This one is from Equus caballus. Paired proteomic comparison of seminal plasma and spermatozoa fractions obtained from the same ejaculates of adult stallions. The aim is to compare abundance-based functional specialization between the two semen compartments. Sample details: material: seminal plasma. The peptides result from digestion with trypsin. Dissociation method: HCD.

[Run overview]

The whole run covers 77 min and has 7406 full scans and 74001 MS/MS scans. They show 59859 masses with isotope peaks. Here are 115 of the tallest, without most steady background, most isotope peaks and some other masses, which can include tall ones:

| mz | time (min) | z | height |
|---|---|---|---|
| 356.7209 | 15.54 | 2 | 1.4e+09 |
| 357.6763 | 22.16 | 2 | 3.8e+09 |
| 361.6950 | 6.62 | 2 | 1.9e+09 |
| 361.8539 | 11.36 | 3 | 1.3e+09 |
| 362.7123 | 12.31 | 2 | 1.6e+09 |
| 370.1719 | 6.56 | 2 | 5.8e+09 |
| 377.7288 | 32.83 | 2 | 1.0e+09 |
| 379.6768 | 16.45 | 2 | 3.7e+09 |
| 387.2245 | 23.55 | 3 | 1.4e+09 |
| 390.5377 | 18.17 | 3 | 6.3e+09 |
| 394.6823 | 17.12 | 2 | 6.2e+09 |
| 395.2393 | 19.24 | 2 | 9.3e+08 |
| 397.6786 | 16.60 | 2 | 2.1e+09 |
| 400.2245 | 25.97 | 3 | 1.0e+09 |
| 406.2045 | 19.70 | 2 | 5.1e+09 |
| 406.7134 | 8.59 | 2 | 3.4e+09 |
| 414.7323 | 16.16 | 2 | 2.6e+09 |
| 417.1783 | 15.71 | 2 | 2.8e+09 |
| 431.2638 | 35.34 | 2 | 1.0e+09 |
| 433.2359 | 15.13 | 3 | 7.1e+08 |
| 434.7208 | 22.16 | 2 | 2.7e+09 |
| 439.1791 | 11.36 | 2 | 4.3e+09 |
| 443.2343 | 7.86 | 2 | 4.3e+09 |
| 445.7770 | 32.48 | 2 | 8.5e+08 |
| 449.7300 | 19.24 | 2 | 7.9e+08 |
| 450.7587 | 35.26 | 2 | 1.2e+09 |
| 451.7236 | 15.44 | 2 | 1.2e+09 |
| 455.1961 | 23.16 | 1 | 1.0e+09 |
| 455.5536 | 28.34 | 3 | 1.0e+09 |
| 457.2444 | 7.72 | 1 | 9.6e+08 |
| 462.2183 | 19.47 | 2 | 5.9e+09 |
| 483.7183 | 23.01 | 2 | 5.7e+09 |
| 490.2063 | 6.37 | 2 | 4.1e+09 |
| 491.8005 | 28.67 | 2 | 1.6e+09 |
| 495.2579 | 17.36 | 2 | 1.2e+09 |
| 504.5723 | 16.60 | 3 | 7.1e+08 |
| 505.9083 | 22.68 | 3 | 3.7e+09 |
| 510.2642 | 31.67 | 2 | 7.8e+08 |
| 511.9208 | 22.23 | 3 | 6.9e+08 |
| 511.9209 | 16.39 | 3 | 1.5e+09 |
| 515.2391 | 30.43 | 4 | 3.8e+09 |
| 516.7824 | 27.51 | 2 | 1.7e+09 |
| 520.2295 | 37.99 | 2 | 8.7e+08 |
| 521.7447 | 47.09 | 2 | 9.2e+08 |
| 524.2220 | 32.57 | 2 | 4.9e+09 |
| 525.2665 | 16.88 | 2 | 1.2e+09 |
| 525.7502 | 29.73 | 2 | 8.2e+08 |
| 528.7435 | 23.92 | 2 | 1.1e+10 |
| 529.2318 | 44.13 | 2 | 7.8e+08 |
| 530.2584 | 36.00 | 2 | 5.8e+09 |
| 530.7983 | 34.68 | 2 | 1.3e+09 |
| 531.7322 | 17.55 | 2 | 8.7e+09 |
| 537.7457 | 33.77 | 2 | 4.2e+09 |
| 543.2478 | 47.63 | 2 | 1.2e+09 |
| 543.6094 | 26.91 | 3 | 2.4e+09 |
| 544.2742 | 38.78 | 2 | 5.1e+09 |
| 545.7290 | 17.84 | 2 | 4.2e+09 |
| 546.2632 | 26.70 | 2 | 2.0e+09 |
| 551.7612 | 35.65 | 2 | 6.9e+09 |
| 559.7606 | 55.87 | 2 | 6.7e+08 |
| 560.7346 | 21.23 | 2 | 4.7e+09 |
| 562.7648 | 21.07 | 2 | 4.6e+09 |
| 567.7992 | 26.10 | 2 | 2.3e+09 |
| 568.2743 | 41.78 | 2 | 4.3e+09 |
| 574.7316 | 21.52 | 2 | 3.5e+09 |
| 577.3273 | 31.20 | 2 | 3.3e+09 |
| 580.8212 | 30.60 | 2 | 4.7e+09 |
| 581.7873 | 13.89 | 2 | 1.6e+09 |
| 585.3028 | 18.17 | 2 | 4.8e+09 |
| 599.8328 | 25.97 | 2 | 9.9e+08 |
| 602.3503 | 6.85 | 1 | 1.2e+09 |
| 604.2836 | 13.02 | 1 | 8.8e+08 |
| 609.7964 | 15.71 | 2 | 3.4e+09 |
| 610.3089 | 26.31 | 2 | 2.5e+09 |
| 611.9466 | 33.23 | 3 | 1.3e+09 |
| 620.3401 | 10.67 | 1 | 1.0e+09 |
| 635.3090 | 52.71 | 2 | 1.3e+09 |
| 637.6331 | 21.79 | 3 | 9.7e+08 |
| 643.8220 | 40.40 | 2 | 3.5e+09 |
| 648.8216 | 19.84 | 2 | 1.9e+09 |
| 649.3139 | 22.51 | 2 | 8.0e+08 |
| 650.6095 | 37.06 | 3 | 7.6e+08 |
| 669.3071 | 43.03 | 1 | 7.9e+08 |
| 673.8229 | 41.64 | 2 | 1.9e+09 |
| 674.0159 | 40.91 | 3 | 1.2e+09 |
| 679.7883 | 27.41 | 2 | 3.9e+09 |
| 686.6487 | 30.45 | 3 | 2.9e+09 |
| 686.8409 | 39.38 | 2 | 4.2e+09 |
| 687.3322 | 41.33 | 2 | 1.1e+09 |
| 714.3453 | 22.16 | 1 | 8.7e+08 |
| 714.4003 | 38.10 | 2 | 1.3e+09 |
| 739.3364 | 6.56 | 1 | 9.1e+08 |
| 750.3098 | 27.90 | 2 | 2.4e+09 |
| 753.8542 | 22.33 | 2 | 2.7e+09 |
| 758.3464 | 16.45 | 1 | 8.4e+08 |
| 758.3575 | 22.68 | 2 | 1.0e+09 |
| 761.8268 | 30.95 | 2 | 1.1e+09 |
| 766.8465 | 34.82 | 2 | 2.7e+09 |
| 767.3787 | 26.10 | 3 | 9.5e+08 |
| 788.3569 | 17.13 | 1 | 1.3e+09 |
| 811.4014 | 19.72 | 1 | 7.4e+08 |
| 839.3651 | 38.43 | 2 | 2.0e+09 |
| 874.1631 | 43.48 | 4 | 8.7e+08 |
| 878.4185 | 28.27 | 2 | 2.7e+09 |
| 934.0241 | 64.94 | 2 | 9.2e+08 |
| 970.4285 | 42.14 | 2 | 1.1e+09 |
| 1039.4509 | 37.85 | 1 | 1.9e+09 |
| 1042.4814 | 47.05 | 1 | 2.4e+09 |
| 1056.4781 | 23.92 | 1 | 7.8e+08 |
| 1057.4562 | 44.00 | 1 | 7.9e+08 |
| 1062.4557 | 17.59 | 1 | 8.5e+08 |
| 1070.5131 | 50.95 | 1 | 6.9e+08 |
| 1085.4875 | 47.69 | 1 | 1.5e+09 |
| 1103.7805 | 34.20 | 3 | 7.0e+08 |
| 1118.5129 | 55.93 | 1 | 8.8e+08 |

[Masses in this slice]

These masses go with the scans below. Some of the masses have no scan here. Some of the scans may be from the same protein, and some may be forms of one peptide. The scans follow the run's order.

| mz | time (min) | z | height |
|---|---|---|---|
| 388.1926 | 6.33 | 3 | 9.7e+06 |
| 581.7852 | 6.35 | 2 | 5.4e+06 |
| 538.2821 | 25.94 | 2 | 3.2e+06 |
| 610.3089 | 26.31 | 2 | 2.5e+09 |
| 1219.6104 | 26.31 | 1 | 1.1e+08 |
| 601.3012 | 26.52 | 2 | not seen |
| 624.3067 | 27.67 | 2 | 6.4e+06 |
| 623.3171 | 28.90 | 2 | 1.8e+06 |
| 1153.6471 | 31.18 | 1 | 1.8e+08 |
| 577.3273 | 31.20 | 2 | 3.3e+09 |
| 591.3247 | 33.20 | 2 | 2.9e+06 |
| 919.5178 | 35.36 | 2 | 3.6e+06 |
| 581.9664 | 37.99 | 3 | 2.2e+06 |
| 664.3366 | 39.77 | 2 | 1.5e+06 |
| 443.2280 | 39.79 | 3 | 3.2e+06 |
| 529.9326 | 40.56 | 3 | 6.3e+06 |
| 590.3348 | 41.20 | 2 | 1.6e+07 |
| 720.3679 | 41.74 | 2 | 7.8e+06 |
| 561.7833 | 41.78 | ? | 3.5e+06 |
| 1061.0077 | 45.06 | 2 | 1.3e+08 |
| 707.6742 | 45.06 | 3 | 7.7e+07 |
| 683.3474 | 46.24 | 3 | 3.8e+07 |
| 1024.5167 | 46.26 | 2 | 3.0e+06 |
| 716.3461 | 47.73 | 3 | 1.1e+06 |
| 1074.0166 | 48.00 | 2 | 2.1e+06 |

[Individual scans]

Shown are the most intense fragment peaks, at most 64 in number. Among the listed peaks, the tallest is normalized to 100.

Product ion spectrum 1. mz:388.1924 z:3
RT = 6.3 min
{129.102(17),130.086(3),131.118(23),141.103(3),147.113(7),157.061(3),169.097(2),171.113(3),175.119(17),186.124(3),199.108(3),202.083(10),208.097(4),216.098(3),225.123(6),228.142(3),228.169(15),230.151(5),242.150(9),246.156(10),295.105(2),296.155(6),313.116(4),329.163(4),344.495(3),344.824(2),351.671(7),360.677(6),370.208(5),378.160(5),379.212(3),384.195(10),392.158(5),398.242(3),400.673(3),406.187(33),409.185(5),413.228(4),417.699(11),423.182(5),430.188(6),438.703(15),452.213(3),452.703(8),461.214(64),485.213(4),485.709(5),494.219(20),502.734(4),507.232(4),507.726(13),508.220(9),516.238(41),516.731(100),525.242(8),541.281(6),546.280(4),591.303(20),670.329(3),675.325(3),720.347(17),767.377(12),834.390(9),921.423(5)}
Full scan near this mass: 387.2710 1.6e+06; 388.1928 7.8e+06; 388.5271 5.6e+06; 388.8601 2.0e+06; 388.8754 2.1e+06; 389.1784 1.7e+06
Matched peaks: y1 = 175.119, y2 = 246.156, y3 = 406.187, y4 = 591.303, y4 2+ = 296.155, y5 = 720.347, y5 2+ = 360.677, y6 = 834.390, y6 2+ = 417.699, y7 = 921.423, y7 2+ = 461.214, y8 2+ = 525.242, b2 = 242.150, y5-H2O 2+ = 351.671, y6-NH3 2+ = 409.185, y7-H2O 2+ = 452.213, y7-NH3 2+ = 452.703, y8-H2O 2+ = 516.238, y8-NH3 2+ = 516.731, b2-NH3 = 225.123, internal SN = 202.083, internal QS = 216.098
Shortlist:
- LQSNEK[+57.0215]C[+57.0215]AR | probable

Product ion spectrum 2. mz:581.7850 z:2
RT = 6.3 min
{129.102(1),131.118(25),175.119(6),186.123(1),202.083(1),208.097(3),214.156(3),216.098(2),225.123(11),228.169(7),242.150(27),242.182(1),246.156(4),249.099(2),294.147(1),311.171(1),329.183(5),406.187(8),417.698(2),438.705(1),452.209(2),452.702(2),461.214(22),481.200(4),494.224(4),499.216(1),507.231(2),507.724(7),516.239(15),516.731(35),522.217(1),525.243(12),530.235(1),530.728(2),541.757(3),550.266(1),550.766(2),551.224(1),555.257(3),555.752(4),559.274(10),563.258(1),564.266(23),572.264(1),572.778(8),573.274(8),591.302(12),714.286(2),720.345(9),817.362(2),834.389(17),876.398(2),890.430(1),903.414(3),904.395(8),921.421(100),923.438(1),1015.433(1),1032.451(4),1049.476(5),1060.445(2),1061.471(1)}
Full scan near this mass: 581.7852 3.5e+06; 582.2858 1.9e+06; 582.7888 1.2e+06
Same neutral mass as scan 1, at another charge and at about the same time. Shared peaks include scan 1's y3, y4, y5, y6, y6 2+, y7, y7 2+ and y8 2+.
Matched peaks: y1 = 175.119, y2 = 246.156, y3 = 406.187, y4 = 591.302, y5 = 720.345, y6 = 834.389, y6 2+ = 417.698, y7 = 921.421, y7 2+ = 461.214, y8 = 1049.476, y8 2+ = 525.243, b2 = 242.150, b3 = 329.183, b5 = 572.264, y6-NH3 = 817.362, y7-H2O = 903.414, y7-NH3 = 904.395, y7-H2O 2+ = 452.209, y7-NH3 2+ = 452.702, y8-NH3 = 1032.451, y8-H2O 2+ = 516.239, y8-NH3 2+ = 516.731, b2-NH3 = 225.123, b3-H2O = 311.171, a2 = 214.156, parent-H2O 2+ = 572.778, parent-NH3 2+ = 573.274, internal SN = 202.083, internal QS = 216.098
Shortlist:
- LQSNEK[+57.0215]C[+57.0215]AR | probable

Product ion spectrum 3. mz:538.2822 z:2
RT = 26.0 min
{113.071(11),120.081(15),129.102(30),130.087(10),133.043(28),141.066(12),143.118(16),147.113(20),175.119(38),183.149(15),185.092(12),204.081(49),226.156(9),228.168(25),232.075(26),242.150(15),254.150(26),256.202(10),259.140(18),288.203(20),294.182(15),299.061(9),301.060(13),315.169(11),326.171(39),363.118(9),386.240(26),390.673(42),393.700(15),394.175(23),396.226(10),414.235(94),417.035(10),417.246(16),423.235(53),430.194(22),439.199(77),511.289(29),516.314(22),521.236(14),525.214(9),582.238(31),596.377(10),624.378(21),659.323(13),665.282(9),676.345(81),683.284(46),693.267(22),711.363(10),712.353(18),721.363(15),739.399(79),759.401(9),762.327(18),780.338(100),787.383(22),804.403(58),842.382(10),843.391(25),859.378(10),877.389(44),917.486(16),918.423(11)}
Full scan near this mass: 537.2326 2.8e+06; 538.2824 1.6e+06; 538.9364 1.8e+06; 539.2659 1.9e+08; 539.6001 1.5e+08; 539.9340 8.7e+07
Matched peaks: y1 = 175.119, y2 = 288.203, y3 = 417.246, y4 = 516.314, y5 = 676.345, y6 = 804.403, y7 = 917.486, b6 = 659.323, y6-NH3 = 787.383, y6-H2O 2+ = 393.700, b2-H2O = 141.066, b3-H2O = 254.150, immonium C(cam) = 133.043
Shortlist:
- GTLQC[+57.0215]VELR | secure

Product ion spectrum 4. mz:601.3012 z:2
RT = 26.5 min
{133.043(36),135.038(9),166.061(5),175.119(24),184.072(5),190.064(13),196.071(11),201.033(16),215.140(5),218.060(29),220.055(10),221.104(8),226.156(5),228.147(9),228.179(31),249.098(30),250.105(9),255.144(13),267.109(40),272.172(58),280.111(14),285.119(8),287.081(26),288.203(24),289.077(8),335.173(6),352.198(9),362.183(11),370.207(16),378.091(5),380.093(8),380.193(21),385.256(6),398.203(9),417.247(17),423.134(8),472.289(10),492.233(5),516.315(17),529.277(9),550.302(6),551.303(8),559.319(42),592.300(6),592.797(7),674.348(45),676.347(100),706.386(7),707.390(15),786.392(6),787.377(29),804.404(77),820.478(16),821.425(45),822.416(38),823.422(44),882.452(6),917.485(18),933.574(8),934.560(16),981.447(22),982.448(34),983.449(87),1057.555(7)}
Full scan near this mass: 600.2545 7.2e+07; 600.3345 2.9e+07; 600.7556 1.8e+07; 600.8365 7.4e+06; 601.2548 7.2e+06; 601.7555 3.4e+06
Against scan 3, this peptide measures about 126.04 Da heavier. Recurring here: that scan's y1, y2, y3, y4, y5, y6 and y7.
Matched peaks: y1 = 175.119, y2 = 288.203, y3 = 417.247, y4 = 516.315, y5 = 676.347, y6 = 804.404, y7 = 917.485, y9 = 1057.555, y9 2+ = 529.277, b4 = 285.119, b5 = 398.203, y6-H2O = 786.392, y6-NH3 = 787.377, b3-H2O = 184.072, b4-H2O = 267.109, b5-H2O = 380.193, a5 = 370.207, parent-H2O 2+ = 592.300, immonium C(cam) = 133.043, parent-H2O 2+ 13C = 592.797
Shortlist:
- GSGT[-18.0106]LQC[+57.0215]VELR | uncertain
- GS[-18.0106]GTLQC[+57.0215]VELR | outside chance

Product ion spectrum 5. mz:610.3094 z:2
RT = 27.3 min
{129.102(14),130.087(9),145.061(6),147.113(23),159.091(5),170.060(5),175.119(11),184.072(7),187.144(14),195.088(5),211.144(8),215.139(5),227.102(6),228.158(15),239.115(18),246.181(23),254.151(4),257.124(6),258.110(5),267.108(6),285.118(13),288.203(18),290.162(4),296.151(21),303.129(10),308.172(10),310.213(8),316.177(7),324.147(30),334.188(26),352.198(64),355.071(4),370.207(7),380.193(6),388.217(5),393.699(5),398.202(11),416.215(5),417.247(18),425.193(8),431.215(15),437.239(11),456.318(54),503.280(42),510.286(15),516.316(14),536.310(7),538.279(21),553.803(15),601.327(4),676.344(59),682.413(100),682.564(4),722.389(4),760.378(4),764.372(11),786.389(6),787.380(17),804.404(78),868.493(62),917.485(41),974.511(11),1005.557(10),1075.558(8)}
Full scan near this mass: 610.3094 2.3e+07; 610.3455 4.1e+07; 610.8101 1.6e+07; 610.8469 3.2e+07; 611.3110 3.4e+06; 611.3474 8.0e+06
Compared with scan 3, the neutral mass is about 144.05 Da heavier. The peaks in common include that scan's y1, y2, y3, y4, y5, y6 and y7.
Matched peaks: y1 = 175.119, y2 = 288.203, y3 = 417.247, y4 = 516.316, y5 = 676.344, y6 = 804.404, y7 = 917.485, y9 = 1075.558, y9 2+ = 538.279, b2 = 145.061, b4 = 303.129, b5 = 416.215, y6-H2O = 786.389, y6-NH3 = 787.380, y6-H2O 2+ = 393.699, b3-H2O = 184.072, b4-H2O = 285.118, b5-H2O = 398.202, a5 = 388.217
Shortlist:
- GSGTLQC[+57.0215]VELR | secure
Further peaks fit a co-eluting peptide: ITHWPEPIVK/2 at m/z 610.35, with y1 = 147.113, b2 = 215.139, y2 = 246.181, b3 = 352.198, y4 = 456.318, y6 = 682.413, b6 = 764.372, y7 = 868.493, b8 = 974.511, y8 = 1005.557

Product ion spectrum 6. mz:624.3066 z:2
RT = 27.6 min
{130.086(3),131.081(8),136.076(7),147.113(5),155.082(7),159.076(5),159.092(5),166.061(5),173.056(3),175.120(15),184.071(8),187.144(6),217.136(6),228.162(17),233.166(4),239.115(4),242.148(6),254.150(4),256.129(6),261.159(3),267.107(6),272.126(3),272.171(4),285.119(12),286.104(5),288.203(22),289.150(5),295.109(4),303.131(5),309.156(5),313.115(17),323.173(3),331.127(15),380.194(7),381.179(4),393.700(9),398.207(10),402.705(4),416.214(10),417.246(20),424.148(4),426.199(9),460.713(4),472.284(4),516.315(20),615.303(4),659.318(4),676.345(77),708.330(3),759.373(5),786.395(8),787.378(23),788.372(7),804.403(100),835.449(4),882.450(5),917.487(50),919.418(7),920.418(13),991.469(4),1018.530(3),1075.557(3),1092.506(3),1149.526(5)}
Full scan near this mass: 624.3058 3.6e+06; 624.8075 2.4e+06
Relative to scan 5, the neutral mass is about 27.99 Da heavier. Shared peaks include that scan's y1, y2, y3, y4, y5, y6, y7 and y9. Shifted by that mass: that scan's b2 to 173.056, b4 to 331.127.
Matched peaks: y1 = 175.120, y2 = 288.203, y3 = 417.246, y4 = 516.315, y5 = 676.345, y6 = 804.403, y6 2+ = 402.705, y7 = 917.487, y8 = 1018.530, y9 = 1075.557, b2 = 173.056, b4 = 331.127, y5-NH3 = 659.318, y6-H2O = 786.395, y6-NH3 = 787.378, y6-H2O 2+ = 393.700, b4-H2O = 313.115, b5-H2O = 426.199, a4 = 303.131, parent-H2O 2+ = 615.303, internal GT-CO = 131.081, internal GT = 159.076, internal LQ = 242.148
Shortlist:
- [+27.9949]-GSGTLQC[+57.0215]VELR | probable

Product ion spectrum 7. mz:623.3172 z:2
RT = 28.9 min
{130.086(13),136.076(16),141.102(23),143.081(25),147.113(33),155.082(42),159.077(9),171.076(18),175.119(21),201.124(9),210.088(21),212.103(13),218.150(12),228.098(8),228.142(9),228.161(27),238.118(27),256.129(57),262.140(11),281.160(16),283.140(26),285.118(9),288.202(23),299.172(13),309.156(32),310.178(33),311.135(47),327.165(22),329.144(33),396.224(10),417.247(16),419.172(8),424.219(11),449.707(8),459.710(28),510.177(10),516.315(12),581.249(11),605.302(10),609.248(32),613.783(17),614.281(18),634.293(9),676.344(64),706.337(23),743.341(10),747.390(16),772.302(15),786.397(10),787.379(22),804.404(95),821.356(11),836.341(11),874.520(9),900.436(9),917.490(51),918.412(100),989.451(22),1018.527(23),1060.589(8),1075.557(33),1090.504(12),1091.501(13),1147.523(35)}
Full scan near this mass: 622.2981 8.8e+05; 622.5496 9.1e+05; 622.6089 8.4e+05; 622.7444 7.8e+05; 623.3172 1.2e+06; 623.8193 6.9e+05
Relative to scan 5, this peptide measures about 26.02 Da heavier. Shared peaks include scan 5's y1, y2, y3, y4, y5, y6, y7 and y9. Shifted by that mass: that scan's b2 to 171.076, b4 to 329.144.
Matched peaks: y1 = 175.119, y2 = 288.202, y3 = 417.247, y4 = 516.315, y5 = 676.344, y6 = 804.404, y7 = 917.490, y8 = 1018.527, y9 = 1075.557, b2 = 171.076, b3 = 228.098, b4 = 329.144, y6-H2O = 786.397, y6-NH3 = 787.379, b3-H2O = 210.088, b4-H2O = 311.135, b5-H2O = 424.219, a2 = 143.081
Shortlist:
- [+26.0157]-GSGTLQC[+57.0215]VELR | probable

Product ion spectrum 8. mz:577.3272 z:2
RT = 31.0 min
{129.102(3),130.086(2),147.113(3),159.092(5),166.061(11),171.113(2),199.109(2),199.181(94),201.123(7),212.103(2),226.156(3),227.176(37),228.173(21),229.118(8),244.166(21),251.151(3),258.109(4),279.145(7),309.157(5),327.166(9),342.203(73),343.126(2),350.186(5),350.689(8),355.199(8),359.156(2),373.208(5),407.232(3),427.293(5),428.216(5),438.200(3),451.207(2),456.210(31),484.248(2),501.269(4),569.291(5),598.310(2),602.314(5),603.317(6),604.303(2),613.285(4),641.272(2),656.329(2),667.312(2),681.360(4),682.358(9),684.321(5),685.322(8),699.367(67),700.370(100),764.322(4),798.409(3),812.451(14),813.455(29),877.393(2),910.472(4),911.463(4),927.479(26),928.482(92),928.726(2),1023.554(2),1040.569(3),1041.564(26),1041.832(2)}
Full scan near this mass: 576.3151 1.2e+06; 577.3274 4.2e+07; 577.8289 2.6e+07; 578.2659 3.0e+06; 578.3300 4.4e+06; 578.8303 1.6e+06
Matched peaks: y1 = 147.113, y2 = 244.166, y3 = 373.208, y4 = 501.269, y5 = 602.314, y6 = 699.367, y6 2+ = 350.186, y7 = 812.451, y8 = 927.479, y9 = 1040.569, b2 = 227.176, b3 = 342.203, y1-H2O = 129.102, y1-NH3 = 130.086, y2-H2O = 226.156, y3-H2O = 355.199, y6-H2O = 681.360, a2 = 199.181, internal PT-CO = 171.113, internal PT = 199.109, internal LD-CO = 201.123, internal LD = 229.118, internal QE = 258.109, internal PTQ-H2O = 309.157, internal PTQ = 327.166, internal TQE = 359.156, internal PTQE = 456.210
Shortlist:
- ILDLPTQEPK | secure

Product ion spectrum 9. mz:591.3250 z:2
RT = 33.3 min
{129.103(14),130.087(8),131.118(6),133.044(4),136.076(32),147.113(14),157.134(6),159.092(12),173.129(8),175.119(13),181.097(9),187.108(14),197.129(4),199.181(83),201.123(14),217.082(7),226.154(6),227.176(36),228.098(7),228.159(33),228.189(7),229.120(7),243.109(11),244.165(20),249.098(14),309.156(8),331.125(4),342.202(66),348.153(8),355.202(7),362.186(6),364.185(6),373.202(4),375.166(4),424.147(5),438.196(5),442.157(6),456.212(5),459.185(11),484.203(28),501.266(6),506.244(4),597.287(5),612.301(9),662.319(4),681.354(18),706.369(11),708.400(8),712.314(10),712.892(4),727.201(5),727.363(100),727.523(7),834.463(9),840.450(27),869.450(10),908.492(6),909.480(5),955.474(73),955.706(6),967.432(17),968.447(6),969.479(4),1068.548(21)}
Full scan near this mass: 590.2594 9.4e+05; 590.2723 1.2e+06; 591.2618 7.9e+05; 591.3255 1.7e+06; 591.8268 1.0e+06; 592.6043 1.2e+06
Against scan 8, this peptide measures about 28.00 Da heavier. Recurring here: scan 8's b2, b3, y1, y2 and y4. Moved by the same mass, divided by the ion's charge: scan 8's y6 to 727.363, y6 2+ to 364.185, y7 to 840.450, y8 to 955.474, y9 to 1068.548.
Matched peaks: y1 = 147.113, y2 = 244.165, y4 = 501.266, y6 = 727.363, y6 2+ = 364.185, y7 = 840.450, y8 = 955.474, y9 = 1068.548, b2 = 227.176, b3 = 342.202, y1-H2O = 129.103, y1-NH3 = 130.087, y2-H2O = 226.154, y3-H2O = 355.202, y5-H2O = 612.301, a2 = 199.181, internal LD-CO = 201.123, internal LD = 229.120, internal PT[+27.9949]QE = 484.203
Shortlist:
- ILDLPT[+27.9949]QEPK | probable

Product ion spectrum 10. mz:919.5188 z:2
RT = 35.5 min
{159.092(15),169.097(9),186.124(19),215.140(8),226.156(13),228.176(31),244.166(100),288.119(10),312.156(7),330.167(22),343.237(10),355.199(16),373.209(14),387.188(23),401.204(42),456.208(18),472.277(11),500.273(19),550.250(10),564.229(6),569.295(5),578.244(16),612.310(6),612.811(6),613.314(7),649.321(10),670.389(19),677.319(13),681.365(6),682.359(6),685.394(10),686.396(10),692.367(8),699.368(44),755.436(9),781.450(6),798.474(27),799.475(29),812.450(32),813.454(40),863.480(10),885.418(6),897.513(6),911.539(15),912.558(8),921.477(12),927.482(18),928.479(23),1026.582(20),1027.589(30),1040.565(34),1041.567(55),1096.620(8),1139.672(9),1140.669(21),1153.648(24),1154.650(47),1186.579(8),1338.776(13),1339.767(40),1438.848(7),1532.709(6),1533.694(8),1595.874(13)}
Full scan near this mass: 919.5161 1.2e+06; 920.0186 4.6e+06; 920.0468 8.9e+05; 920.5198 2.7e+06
Against scan 8, the neutral mass is about 684.38 Da heavier. Shared peaks include that scan's y2, y3, y6, y7, y8 and y9. Shifted by that mass: scan 8's b3 to 1026.582 (b9 here).
Matched peaks: y2 = 244.166, y3 = 373.209, y6 = 699.368, y7 = 812.450, y8 = 927.482, y9 = 1040.565, y10 = 1153.648, y11 = 1338.776, b2 = 215.140, b3 = 330.167, b4 = 401.204, b5 = 500.273, b6 = 685.394, b7 = 798.474, b9 = 1026.582, b10 = 1139.672, y2-H2O = 226.156, y3-H2O = 355.199, b3-H2O = 312.156, b7-NH3 = 781.450, a5 = 472.277, internal TDA = 288.119, internal TDAV = 387.188, internal PTQE = 456.208
Shortlist:
- ITDAVK[+57.0215]ILDLPTQEPK | probable

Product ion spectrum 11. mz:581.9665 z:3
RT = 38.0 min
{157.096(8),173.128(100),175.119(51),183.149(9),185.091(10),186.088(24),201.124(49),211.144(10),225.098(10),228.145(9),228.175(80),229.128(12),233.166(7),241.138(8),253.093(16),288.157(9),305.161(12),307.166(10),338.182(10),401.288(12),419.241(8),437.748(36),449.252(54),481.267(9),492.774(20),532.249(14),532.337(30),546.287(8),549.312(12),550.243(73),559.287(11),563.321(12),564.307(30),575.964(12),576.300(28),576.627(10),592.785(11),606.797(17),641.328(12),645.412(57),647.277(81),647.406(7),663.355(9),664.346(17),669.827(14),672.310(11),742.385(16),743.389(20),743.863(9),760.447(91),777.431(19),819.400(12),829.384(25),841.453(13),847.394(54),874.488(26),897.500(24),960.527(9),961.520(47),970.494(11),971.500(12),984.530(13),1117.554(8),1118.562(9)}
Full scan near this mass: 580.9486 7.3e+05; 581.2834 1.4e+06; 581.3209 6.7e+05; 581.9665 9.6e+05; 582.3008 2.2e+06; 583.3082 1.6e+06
Matched peaks: y1 = 175.119, y3 = 401.288, y4 = 532.337, y5 = 645.412, y6 = 760.447, y7 = 897.500, y7 2+ = 449.252, y8 = 984.530, y8 2+ = 492.774, y9 2+ = 549.312, y11 2+ = 664.346, b4 = 532.249, b5 = 647.277, b7 = 847.394, b9 2+ = 550.243, b10 2+ = 606.797, b11 2+ = 672.310, b7-H2O = 829.384, a7 = 819.400, parent-H2O 3+ = 575.964, parent-NH3 3+ = 576.300, internal IS-CO = 173.128, internal IS = 201.124, internal SH = 225.098, internal HD = 253.093, internal ISH = 338.182
Shortlist:
- RPYDDISHDLMLLR | secure

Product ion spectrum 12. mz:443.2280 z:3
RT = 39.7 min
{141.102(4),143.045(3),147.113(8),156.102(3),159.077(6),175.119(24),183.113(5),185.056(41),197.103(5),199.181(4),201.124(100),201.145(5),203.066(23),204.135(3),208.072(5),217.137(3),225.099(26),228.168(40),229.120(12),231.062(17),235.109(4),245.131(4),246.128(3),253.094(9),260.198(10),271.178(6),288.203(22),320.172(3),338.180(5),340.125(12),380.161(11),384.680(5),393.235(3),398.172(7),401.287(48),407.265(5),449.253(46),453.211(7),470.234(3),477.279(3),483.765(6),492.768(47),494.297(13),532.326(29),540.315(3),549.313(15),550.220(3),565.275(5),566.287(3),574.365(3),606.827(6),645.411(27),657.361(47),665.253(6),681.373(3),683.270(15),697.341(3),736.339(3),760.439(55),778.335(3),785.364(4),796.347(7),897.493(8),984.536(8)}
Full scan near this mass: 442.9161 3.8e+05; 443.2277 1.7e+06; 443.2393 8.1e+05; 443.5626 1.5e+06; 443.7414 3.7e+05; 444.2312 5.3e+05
Relative to scan 11, this peptide measures about 416.22 Da lighter. Shared peaks include that scan's y4, y5, y6, y7, y7 2+, y8, y8 2+ and y9 2+. Moved by the same mass: scan 11's b5 to 231.062 (b2 here).
Matched peaks: y1 = 175.119, y2 = 288.203, y3 = 401.287, y3 2+ = 201.145, y4 = 532.326, y5 = 645.411, y6 = 760.439, y7 = 897.493, y7 2+ = 449.253, y8 = 984.536, y8 2+ = 492.768, y9 2+ = 549.313, y10 2+ = 606.827, b2 = 231.062, b6 = 683.270, b7 = 796.347, y2-NH3 = 271.178, y8-H2O 2+ = 483.765, b5-H2O = 550.220, b6-H2O = 665.253, b7-H2O = 778.335, a2 = 203.066, internal IS-H2O = 183.113, internal SH-CO = 197.103, internal IS = 201.124, internal LM-CO = 217.137, internal SH = 225.099, internal DI = 229.120, internal LM = 245.131, internal HD = 253.094, internal ISH-H2O = 320.172, internal ISH = 338.180, internal SHD = 340.125, internal DISH = 453.211
Shortlist:
- DDISHDLMLLR | secure

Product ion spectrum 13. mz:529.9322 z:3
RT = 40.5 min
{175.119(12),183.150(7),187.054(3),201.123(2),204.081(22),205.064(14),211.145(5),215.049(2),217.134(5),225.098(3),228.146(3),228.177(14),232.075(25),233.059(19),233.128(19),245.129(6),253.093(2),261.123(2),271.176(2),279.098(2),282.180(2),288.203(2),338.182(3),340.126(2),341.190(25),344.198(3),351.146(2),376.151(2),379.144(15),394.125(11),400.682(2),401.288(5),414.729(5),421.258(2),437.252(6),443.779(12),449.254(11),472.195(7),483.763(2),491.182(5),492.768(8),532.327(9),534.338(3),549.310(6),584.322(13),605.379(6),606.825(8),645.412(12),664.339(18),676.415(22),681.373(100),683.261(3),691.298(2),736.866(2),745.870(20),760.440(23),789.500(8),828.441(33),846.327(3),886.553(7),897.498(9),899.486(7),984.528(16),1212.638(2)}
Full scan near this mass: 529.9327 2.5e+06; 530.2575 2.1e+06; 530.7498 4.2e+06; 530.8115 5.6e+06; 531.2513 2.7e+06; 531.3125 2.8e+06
Relative to scan 11, this peptide measures about 156.10 Da lighter. The peaks in common include that scan's y5, y6, y7, y7 2+, y8, y8 2+, y9 2+ and y11 2+. Shifted by that mass, divided by the ion's charge: scan 11's b4 to 376.151 (b3 here), b5 to 491.182 (b4 here), b7 to 691.298 (b6 here), b9 2+ to 472.195 (b8 2+ here).
Matched peaks: y1 = 175.119, y2 = 288.203, y3 = 401.288, y4 = 532.327, y5 = 645.412, y6 = 760.440, y7 = 897.498, y7 2+ = 449.254, y8 = 984.528, y8 2+ = 492.768, y9 2+ = 549.310, y10 = 1212.638, y10 2+ = 606.825, y11 2+ = 664.339, y12 2+ = 745.870, b2 = 261.123, b3 = 376.151, b4 = 491.182, b6 = 691.298, b8 2+ = 472.195, y2-NH3 = 271.176, y8-H2O 2+ = 483.763, y12-H2O 2+ = 736.866, a2 = 233.128, internal ISH = 338.182, internal SHD = 340.126, internal YDD = 394.125
Shortlist:
- PYDDISHDLMLLR | secure

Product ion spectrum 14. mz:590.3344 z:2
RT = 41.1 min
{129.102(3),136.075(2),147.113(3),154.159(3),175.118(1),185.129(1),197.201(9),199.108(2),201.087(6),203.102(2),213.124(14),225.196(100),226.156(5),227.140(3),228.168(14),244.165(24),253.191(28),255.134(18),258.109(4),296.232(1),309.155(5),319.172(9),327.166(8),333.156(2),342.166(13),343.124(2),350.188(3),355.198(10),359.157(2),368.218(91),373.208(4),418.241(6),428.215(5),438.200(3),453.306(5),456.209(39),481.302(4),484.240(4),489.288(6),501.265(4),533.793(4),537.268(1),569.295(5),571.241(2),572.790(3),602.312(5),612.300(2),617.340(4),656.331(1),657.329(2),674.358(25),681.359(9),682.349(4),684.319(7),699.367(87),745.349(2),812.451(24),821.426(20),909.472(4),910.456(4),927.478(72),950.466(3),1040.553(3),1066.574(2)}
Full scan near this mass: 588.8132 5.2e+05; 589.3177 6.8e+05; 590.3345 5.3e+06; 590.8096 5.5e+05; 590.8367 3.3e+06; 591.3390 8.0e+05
Compared with scan 8, the neutral mass is about 26.01 Da heavier. Shared peaks include that scan's y3, y4, y5, y6, y6 2+, y7, y8 and y9. Shifted by that mass: that scan's b2 to 253.191, b3 to 368.218.
Matched peaks: y1 = 147.113, y2 = 244.165, y3 = 373.208, y4 = 501.265, y5 = 602.312, y6 = 699.367, y6 2+ = 350.188, y7 = 812.451, y8 = 927.478, y9 = 1040.553, b2 = 253.191, b3 = 368.218, b4 = 481.302, y1-H2O = 129.102, y2-H2O = 226.156, y2-NH3 = 227.140, y3-H2O = 355.198, y4-NH3 = 484.240, y6-H2O = 681.359, y8-H2O = 909.472, y8-NH3 = 910.456, a2 = 225.196, a4 = 453.306, internal PT = 199.108, internal QE = 258.109, internal PTQ-H2O = 309.155, internal PTQ = 327.166, internal TQE = 359.157, internal PTQE = 456.209
Shortlist:
- [+26.0157]-ILDLPTQEPK | uncertain

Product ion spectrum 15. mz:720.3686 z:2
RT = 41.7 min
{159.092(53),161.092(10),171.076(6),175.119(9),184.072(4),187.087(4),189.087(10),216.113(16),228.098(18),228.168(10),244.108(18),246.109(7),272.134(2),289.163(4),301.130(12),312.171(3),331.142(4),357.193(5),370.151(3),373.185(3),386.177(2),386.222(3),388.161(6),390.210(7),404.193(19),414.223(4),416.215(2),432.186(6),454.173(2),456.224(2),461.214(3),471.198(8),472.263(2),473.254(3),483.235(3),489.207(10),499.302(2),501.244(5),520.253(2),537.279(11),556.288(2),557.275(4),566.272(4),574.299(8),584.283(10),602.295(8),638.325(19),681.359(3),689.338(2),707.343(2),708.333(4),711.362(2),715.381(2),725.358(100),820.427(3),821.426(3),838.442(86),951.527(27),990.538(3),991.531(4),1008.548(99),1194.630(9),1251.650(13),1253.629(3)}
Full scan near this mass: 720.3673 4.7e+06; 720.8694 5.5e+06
Matched peaks: y1 = 175.119, y2 = 289.163, y3 = 390.210, y4 = 537.279, y5 = 638.325, y6 = 725.358, y7 = 838.442, y8 = 951.527, y9 = 1008.548, y10 = 1194.630, y11 = 1251.650, b2 = 189.087, b3 = 246.109, b4 = 432.186, b5 = 489.207, b6 = 602.295, b7 = 715.381, y2-NH3 = 272.134, y3-NH3 = 373.185, y4-NH3 = 520.253, y6-H2O = 707.343, y6-NH3 = 708.333, y7-H2O = 820.427, y9-H2O = 990.538, b2-H2O = 171.076, b3-H2O = 228.098, b5-H2O = 471.198, b6-H2O = 584.283, a2 = 161.092, a4 = 404.193, a5 = 461.214, a6 = 574.299, parent-H2O 2+ = 711.362, internal GW-CO = 216.113, internal GW = 244.108, internal GWG = 301.130, internal SGW = 331.142, internal WGL = 357.193, internal SGWG = 388.161, immonium W = 159.092, y7-H2O 13C = 821.426
Shortlist:
- TSGWGLISTFTNR | secure

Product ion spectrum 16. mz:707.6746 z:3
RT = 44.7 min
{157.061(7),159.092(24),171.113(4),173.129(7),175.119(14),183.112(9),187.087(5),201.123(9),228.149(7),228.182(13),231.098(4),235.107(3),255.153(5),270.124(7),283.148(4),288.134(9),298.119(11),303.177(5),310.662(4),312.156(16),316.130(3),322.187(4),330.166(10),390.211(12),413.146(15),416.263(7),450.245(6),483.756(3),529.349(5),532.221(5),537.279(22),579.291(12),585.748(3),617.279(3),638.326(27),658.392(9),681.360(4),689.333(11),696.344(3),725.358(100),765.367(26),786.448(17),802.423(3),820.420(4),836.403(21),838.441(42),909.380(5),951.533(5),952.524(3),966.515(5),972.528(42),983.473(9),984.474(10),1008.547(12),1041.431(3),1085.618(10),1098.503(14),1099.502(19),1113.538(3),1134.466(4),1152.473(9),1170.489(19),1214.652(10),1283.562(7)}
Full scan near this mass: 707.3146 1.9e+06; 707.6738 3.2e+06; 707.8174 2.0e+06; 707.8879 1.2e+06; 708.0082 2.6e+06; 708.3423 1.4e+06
Compared with scan 15, this peptide measures about 681.28 Da heavier. Shared peaks include that scan's y1, y3, y4, y5, y6, y7, y8 and y9. Shifted by that mass: that scan's b5 to 1170.489 (b11 here), b6 to 1283.562 (b12 here).
Matched peaks: y1 = 175.119, y3 = 390.211, y4 = 537.279, y5 = 638.326, y6 = 725.358, y7 = 838.441, y8 = 951.533, y9 = 1008.547, b2 = 171.113, b11 = 1170.489, b12 = 1283.562, y5-H2O 2+ = 310.662, b9-H2O = 909.380, b11-H2O = 1152.473, immonium W = 159.092
Shortlist:
- LGSTC[+57.0215]YTSGWGLISTFTNR | secure
Further peaks fit a co-eluting peptide: VTEIWQELLQR/2 at m/z 707.89, with b2 = 201.123, y2 = 303.177, b3 = 330.166, y3 = 416.263, y4 = 529.349, y5 = 658.392, y6 = 786.448, y7 = 972.528, y8 = 1085.618, y9 = 1214.652

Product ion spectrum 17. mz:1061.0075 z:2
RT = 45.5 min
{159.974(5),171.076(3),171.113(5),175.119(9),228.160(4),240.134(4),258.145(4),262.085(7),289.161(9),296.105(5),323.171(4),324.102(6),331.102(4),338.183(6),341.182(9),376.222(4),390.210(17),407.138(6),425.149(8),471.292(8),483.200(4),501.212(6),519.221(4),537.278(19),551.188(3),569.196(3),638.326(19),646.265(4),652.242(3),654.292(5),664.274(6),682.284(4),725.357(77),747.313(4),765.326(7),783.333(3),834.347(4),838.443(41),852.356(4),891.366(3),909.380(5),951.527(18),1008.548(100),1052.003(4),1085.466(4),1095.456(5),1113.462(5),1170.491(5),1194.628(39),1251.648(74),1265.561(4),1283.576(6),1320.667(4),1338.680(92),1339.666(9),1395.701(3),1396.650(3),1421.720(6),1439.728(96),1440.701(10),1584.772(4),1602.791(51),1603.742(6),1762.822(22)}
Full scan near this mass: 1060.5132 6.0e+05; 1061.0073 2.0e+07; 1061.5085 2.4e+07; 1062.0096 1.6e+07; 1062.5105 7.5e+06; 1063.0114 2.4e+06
Same neutral mass as scan 16, at another charge. The peaks in common include scan 16's y1, y3, y4, y5, y6, y7, y8 and y9.
Matched peaks: y1 = 175.119, y2 = 289.161, y3 = 390.210, y4 = 537.278, y5 = 638.326, y6 = 725.357, y7 = 838.443, y8 = 951.527, y9 = 1008.548, y10 = 1194.628, y11 = 1251.648, y12 = 1338.680, y13 = 1439.728, y14 = 1602.791, y15 = 1762.822, b2 = 171.113, b3 = 258.145, b5 = 519.221, b6 = 682.284, b7 = 783.333, b10 = 1113.462, b11 = 1170.491, b12 = 1283.576, b13 = 1396.650, y12-H2O = 1320.667, y13-H2O = 1421.720, y14-H2O = 1584.772, b3-H2O = 240.134, b4-H2O = 341.182, b5-H2O = 501.212, b6-H2O = 664.274, b7-H2O = 765.326, b8-H2O = 852.356, b9-H2O = 909.380, b10-H2O = 1095.456, b12-H2O = 1265.561, a6 = 654.292, a10 = 1085.466, parent-H2O 2+ = 1052.003, internal TC[+57.0215] = 262.085, internal C[+57.0215]Y-CO = 296.105, internal C[+57.0215]Y = 324.102, internal TC[+57.0215]Y-H2O = 407.138, internal TC[+57.0215]Y = 425.149
Shortlist:
- LGSTC[+57.0215]YTSGWGLISTFTNR | secure

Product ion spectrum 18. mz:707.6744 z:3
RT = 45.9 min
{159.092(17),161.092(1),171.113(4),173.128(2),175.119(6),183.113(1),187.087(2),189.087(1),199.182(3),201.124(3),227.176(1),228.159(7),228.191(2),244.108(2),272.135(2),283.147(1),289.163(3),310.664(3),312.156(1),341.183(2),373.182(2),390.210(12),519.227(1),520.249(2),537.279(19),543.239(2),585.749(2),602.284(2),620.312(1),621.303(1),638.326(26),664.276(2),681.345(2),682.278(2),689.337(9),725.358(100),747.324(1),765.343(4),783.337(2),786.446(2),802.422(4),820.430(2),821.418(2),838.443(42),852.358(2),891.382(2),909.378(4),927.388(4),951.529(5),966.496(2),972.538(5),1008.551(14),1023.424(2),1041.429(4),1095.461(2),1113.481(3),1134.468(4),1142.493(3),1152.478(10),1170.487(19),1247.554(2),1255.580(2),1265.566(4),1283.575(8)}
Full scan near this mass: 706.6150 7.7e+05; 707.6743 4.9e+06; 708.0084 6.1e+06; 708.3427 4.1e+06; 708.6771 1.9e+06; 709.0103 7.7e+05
Same precursor as scan 16. The peaks in common include scan 16's y1, y3, y4, y5, y6, y7, y8 and y9.
Matched peaks: y1 = 175.119, y2 = 289.163, y3 = 390.210, y4 = 537.279, y5 = 638.326, y6 = 725.358, y7 = 838.443, y8 = 951.529, y9 = 1008.551, b2 = 171.113, b5 = 519.227, b7 = 783.337, b9 = 927.388, b10 = 1113.481, b11 = 1170.487, b12 = 1283.575, y2-NH3 = 272.135, y3-NH3 = 373.182, y4-NH3 = 520.249, y5-H2O = 620.312, y5-NH3 = 621.303, y5-H2O 2+ = 310.664, y7-H2O = 820.430, y7-NH3 = 821.418, b4-H2O = 341.183, b6-H2O = 664.276, b8-H2O = 852.358, b9-H2O = 909.378, b10-H2O = 1095.461, b11-H2O = 1152.478, b12-H2O = 1265.566, a11 = 1142.493, a12 = 1255.580, internal ST-CO = 161.092, internal IS-CO = 173.128, internal IS-H2O = 183.113, internal ST = 189.087, internal LI-CO = 199.182, internal IS = 201.124, internal LI = 227.176, internal GW = 244.108, immonium W = 159.092
Shortlist:
- LGSTC[+57.0215]YTSGWGLISTFTNR | secure

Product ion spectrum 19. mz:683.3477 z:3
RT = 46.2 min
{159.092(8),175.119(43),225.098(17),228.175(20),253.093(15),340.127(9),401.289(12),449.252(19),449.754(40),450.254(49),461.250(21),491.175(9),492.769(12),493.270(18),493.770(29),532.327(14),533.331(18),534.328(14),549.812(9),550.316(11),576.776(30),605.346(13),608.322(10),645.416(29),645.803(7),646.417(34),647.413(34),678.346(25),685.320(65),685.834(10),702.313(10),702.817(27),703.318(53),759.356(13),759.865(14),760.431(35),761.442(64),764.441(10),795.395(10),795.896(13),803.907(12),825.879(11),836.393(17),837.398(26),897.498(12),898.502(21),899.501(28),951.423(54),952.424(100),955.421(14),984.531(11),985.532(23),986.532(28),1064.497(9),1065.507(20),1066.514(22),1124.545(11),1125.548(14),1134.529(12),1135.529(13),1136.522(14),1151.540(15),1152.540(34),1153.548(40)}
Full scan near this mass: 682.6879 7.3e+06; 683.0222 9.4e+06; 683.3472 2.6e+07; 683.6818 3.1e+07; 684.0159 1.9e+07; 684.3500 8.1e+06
Relative to scan 11, the neutral mass is about 304.14 Da heavier. Shared peaks include that scan's y3, y4, y5, y6, y7, y7 2+, y8 and y8 2+. Shifted by that mass, divided by the ion's charge: that scan's b4 to 836.393 (b6 here), b5 to 951.423 (b7 here), b7 to 1151.540 (b9 here), b9 2+ to 702.313 (b11 2+ here).
Matched peaks: y1 = 175.119, y3 = 401.289, y4 = 532.327, y5 = 645.416, y6 = 760.431, y7 = 897.498, y7 2+ = 449.252, y8 = 984.531, y8 2+ = 492.769, b3 = 461.250, b6 = 836.393, b7 = 951.423, b8 = 1064.497, b9 = 1151.540, b11 2+ = 702.313, internal SHD = 340.127, internal PYDD = 491.175
Shortlist:
- [+27.9949]-YLRPYDDISHDLMLLR | favoured

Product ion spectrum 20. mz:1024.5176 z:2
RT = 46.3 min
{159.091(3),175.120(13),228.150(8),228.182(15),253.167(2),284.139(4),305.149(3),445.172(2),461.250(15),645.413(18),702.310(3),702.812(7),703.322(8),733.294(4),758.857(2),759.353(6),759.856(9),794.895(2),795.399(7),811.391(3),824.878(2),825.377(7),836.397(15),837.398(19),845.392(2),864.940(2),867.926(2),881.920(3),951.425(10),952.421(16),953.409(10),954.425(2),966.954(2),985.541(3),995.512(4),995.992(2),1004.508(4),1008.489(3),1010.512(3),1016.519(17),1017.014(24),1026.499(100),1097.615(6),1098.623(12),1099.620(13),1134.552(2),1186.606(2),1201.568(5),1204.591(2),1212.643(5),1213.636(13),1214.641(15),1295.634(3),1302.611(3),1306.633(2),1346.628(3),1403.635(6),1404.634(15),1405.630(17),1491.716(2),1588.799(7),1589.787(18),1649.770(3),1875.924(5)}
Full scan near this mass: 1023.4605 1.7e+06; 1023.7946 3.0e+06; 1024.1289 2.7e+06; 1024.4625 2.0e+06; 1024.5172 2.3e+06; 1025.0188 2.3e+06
Matched peaks: y1 = 175.120, y5 = 645.413, y9 = 1097.615, y10 = 1212.643, b2 = 305.149, b3 = 461.250, b6 = 836.397, b7 = 951.425, b11 = 1403.635, b11 2+ = 702.310, b12 2+ = 758.857
Shortlist:
- [+27.9949]-YLRPYDDISHDLMLLR | outside chance

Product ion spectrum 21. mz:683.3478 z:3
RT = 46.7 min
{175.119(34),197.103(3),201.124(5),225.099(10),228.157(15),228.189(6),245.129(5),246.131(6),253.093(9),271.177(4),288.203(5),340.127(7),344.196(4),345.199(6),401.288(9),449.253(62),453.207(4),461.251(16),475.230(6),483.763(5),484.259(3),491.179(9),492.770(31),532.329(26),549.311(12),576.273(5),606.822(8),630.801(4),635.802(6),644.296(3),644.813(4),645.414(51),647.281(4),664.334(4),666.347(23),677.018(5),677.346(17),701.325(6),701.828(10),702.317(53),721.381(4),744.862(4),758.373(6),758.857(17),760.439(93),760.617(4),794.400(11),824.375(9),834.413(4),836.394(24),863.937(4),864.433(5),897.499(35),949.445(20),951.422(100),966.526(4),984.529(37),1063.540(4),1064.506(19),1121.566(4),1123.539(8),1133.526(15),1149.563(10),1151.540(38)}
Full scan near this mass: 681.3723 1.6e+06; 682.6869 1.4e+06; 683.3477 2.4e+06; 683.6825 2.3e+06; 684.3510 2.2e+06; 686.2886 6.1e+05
Compared with scan 11, the neutral mass is about 304.14 Da heavier. Recurring here: scan 11's y5, y6, y7, y7 2+, y8, y8 2+, y9 2+ and y11 2+. Shifted by that mass, divided by the ion's charge: scan 11's b4 to 836.394 (b6 here), b5 to 951.422 (b7 here), b7 to 1151.540 (b9 here), b9 2+ to 702.317 (b11 2+ here), b10 2+ to 758.857 (b12 2+ here).
Matched peaks: y1 = 175.119, y2 = 288.203, y3 = 401.288, y4 = 532.329, y5 = 645.414, y6 = 760.439, y7 = 897.499, y7 2+ = 449.253, y8 = 984.529, y8 2+ = 492.770, y9 2+ = 549.311, y10 2+ = 606.822, y11 2+ = 664.334, y13 2+ = 794.400, b3 = 461.251, b6 = 836.394, b7 = 951.422, b8 = 1064.506, b9 = 1151.540, b9 2+ = 576.273, b11 2+ = 702.317, b12 2+ = 758.857, b13 2+ = 824.375, y2-NH3 = 271.177, y8-H2O = 966.526, y8-H2O 2+ = 483.763, y8-NH3 2+ = 484.259, y14-NH3 2+ = 863.937, b9-H2O = 1133.526, b10-H2O 2+ = 635.802, a9 = 1123.539, parent-H2O 3+ = 677.346, internal SH-CO = 197.103, internal IS = 201.124, internal SH = 225.099, internal HD = 253.093, internal SHD = 340.127, internal DISH = 453.207, internal PYDD = 491.179, y14-NH3 2+ 13C = 864.433
Shortlist:
- [+27.9949]-YLRPYDDISHDLMLLR | favoured

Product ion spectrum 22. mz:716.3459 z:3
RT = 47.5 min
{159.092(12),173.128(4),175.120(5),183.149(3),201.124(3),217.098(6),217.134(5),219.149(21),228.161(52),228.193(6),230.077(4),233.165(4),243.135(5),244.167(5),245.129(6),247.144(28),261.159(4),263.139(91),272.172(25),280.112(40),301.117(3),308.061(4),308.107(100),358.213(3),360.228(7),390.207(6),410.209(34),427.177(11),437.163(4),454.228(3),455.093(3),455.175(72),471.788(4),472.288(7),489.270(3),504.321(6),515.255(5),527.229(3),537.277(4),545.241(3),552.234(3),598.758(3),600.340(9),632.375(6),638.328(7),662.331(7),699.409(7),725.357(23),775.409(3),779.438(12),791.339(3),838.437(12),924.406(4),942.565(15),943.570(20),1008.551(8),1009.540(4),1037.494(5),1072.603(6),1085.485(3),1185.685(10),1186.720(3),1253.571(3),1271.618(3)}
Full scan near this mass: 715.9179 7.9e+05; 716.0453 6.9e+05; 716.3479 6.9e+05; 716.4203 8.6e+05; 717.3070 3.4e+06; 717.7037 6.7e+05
Matched peaks: y1 = 175.120, y3 = 390.207, y4 = 537.277, y5 = 638.328, y6 = 725.357, y7 = 838.437, y9 = 1008.551, b5 = 545.241, b5-H2O = 527.229, b7-H2O = 791.339, immonium W = 159.092
Shortlist:
- [+26.0157]-LGSTC[+57.0215]YTSGWGLISTFTNR | uncertain

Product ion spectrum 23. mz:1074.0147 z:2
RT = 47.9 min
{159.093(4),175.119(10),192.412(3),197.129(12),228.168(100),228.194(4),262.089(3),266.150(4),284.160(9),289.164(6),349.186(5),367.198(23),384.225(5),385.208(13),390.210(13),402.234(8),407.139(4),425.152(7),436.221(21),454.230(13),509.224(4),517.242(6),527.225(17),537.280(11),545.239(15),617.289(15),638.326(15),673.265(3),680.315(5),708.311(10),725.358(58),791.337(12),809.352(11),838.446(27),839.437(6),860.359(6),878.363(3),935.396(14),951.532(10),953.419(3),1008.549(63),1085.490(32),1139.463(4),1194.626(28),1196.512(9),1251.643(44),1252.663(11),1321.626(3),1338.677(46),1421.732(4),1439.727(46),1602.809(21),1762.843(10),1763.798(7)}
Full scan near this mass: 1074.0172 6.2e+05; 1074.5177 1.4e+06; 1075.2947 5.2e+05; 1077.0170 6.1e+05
Relative to scan 16, the neutral mass is about 26.01 Da heavier. Shared peaks include scan 16's y1, y3, y4, y5, y6, y7, y8 and y9. Shifted by that mass: that scan's b2 to 197.129, b11 to 1196.512.
Matched peaks: y1 = 175.119, y2 = 289.164, y3 = 390.210, y4 = 537.280, y5 = 638.326, y6 = 725.358, y7 = 838.446, y8 = 951.532, y9 = 1008.549, y10 = 1194.626, y11 = 1251.643, y12 = 1338.677, y13 = 1439.727, y14 = 1602.809, y15 = 1762.843, b2 = 197.129, b3 = 284.160, b4 = 385.208, b5 = 545.239, b6 = 708.311, b7 = 809.352, b9 = 953.419, b10 = 1139.463, b11 = 1196.512, y13-H2O = 1421.732, b3-H2O = 266.150, b4-H2O = 367.198, b5-H2O = 527.225, b7-H2O = 791.337, b8-H2O = 878.363, b9-H2O = 935.396, a5 = 517.242, internal TC[+57.0215]Y-H2O = 407.139, internal TC[+57.0215]Y = 425.152, immonium W = 159.093
Shortlist:
- [+26.0157]-LGSTC[+57.0215]YTSGWGLISTFTNR | probable

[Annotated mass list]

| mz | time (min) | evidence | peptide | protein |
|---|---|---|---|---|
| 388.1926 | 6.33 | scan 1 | LQSNEK[+57.0215]C[+57.0215]AR | KLK1E2 |
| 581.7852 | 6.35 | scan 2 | LQSNEK[+57.0215]C[+57.0215]AR | KLK1E2 |
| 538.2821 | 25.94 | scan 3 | GTLQC[+57.0215]VELR | KLK1E2 |
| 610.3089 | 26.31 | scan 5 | GSGTLQC[+57.0215]VELR | KLK1E2 |
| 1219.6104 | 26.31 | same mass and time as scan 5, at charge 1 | GSGTLQC[+57.0215]VELR | KLK1E2 |
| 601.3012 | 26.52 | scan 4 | GSGT[-18.0106]LQC[+57.0215]VELR (uncertain) | KLK1E2, if the peptide is right |
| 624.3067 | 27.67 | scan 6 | [+27.9949]-GSGTLQC[+57.0215]VELR | KLK1E2 |
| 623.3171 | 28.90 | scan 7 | [+26.0157]-GSGTLQC[+57.0215]VELR | KLK1E2 |
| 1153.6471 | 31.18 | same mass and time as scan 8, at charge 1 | ILDLPTQEPK | KLK1E2 |
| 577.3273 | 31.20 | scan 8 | ILDLPTQEPK | KLK1E2 |
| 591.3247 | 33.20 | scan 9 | ILDLPT[+27.9949]QEPK | KLK1E2 |
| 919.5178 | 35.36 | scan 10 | ITDAVK[+57.0215]ILDLPTQEPK | KLK1E2 |
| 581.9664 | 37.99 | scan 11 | RPYDDISHDLMLLR | KLK1E2 |
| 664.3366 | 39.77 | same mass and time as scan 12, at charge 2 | DDISHDLMLLR | KLK1E2 |
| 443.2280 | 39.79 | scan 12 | DDISHDLMLLR | KLK1E2 |
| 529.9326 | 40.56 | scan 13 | PYDDISHDLMLLR | KLK1E2 |
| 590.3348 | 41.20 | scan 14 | [+26.0157]-ILDLPTQEPK (uncertain) | KLK1E2, if the peptide is right |
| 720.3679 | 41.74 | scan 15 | TSGWGLISTFTNR | KLK1E2 |
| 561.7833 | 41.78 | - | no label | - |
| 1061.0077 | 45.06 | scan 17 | LGSTC[+57.0215]YTSGWGLISTFTNR | KLK1E2 |
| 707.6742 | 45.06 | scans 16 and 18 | LGSTC[+57.0215]YTSGWGLISTFTNR | KLK1E2 |
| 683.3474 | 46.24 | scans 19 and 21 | [+27.9949]-YLRPYDDISHDLMLLR (uncertain) | KLK1E2, if the peptide is right |
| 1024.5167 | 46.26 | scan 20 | [+27.9949]-YLRPYDDISHDLMLLR (only a guess) | KLK1E2, if the peptide is right |
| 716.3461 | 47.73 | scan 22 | [+26.0157]-LGSTC[+57.0215]YTSGWGLISTFTNR (only a guess) | KLK1E2, if the peptide is right |
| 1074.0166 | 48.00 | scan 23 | [+26.0157]-LGSTC[+57.0215]YTSGWGLISTFTNR | KLK1E2 |

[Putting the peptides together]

- Scans 1, 2, 3, 5, 6, 7, 8, 9, 10, 11, 12, 13, 15, 16, 17, 18 and 23: 10 peptides of Kallikrein-1E2 (KLK1E2, Q6H321). These scans cover residues 112-125 and 132-186 of its 261 residues. Scans 4, 14, 19, 20, 21 and 22 may belong here too.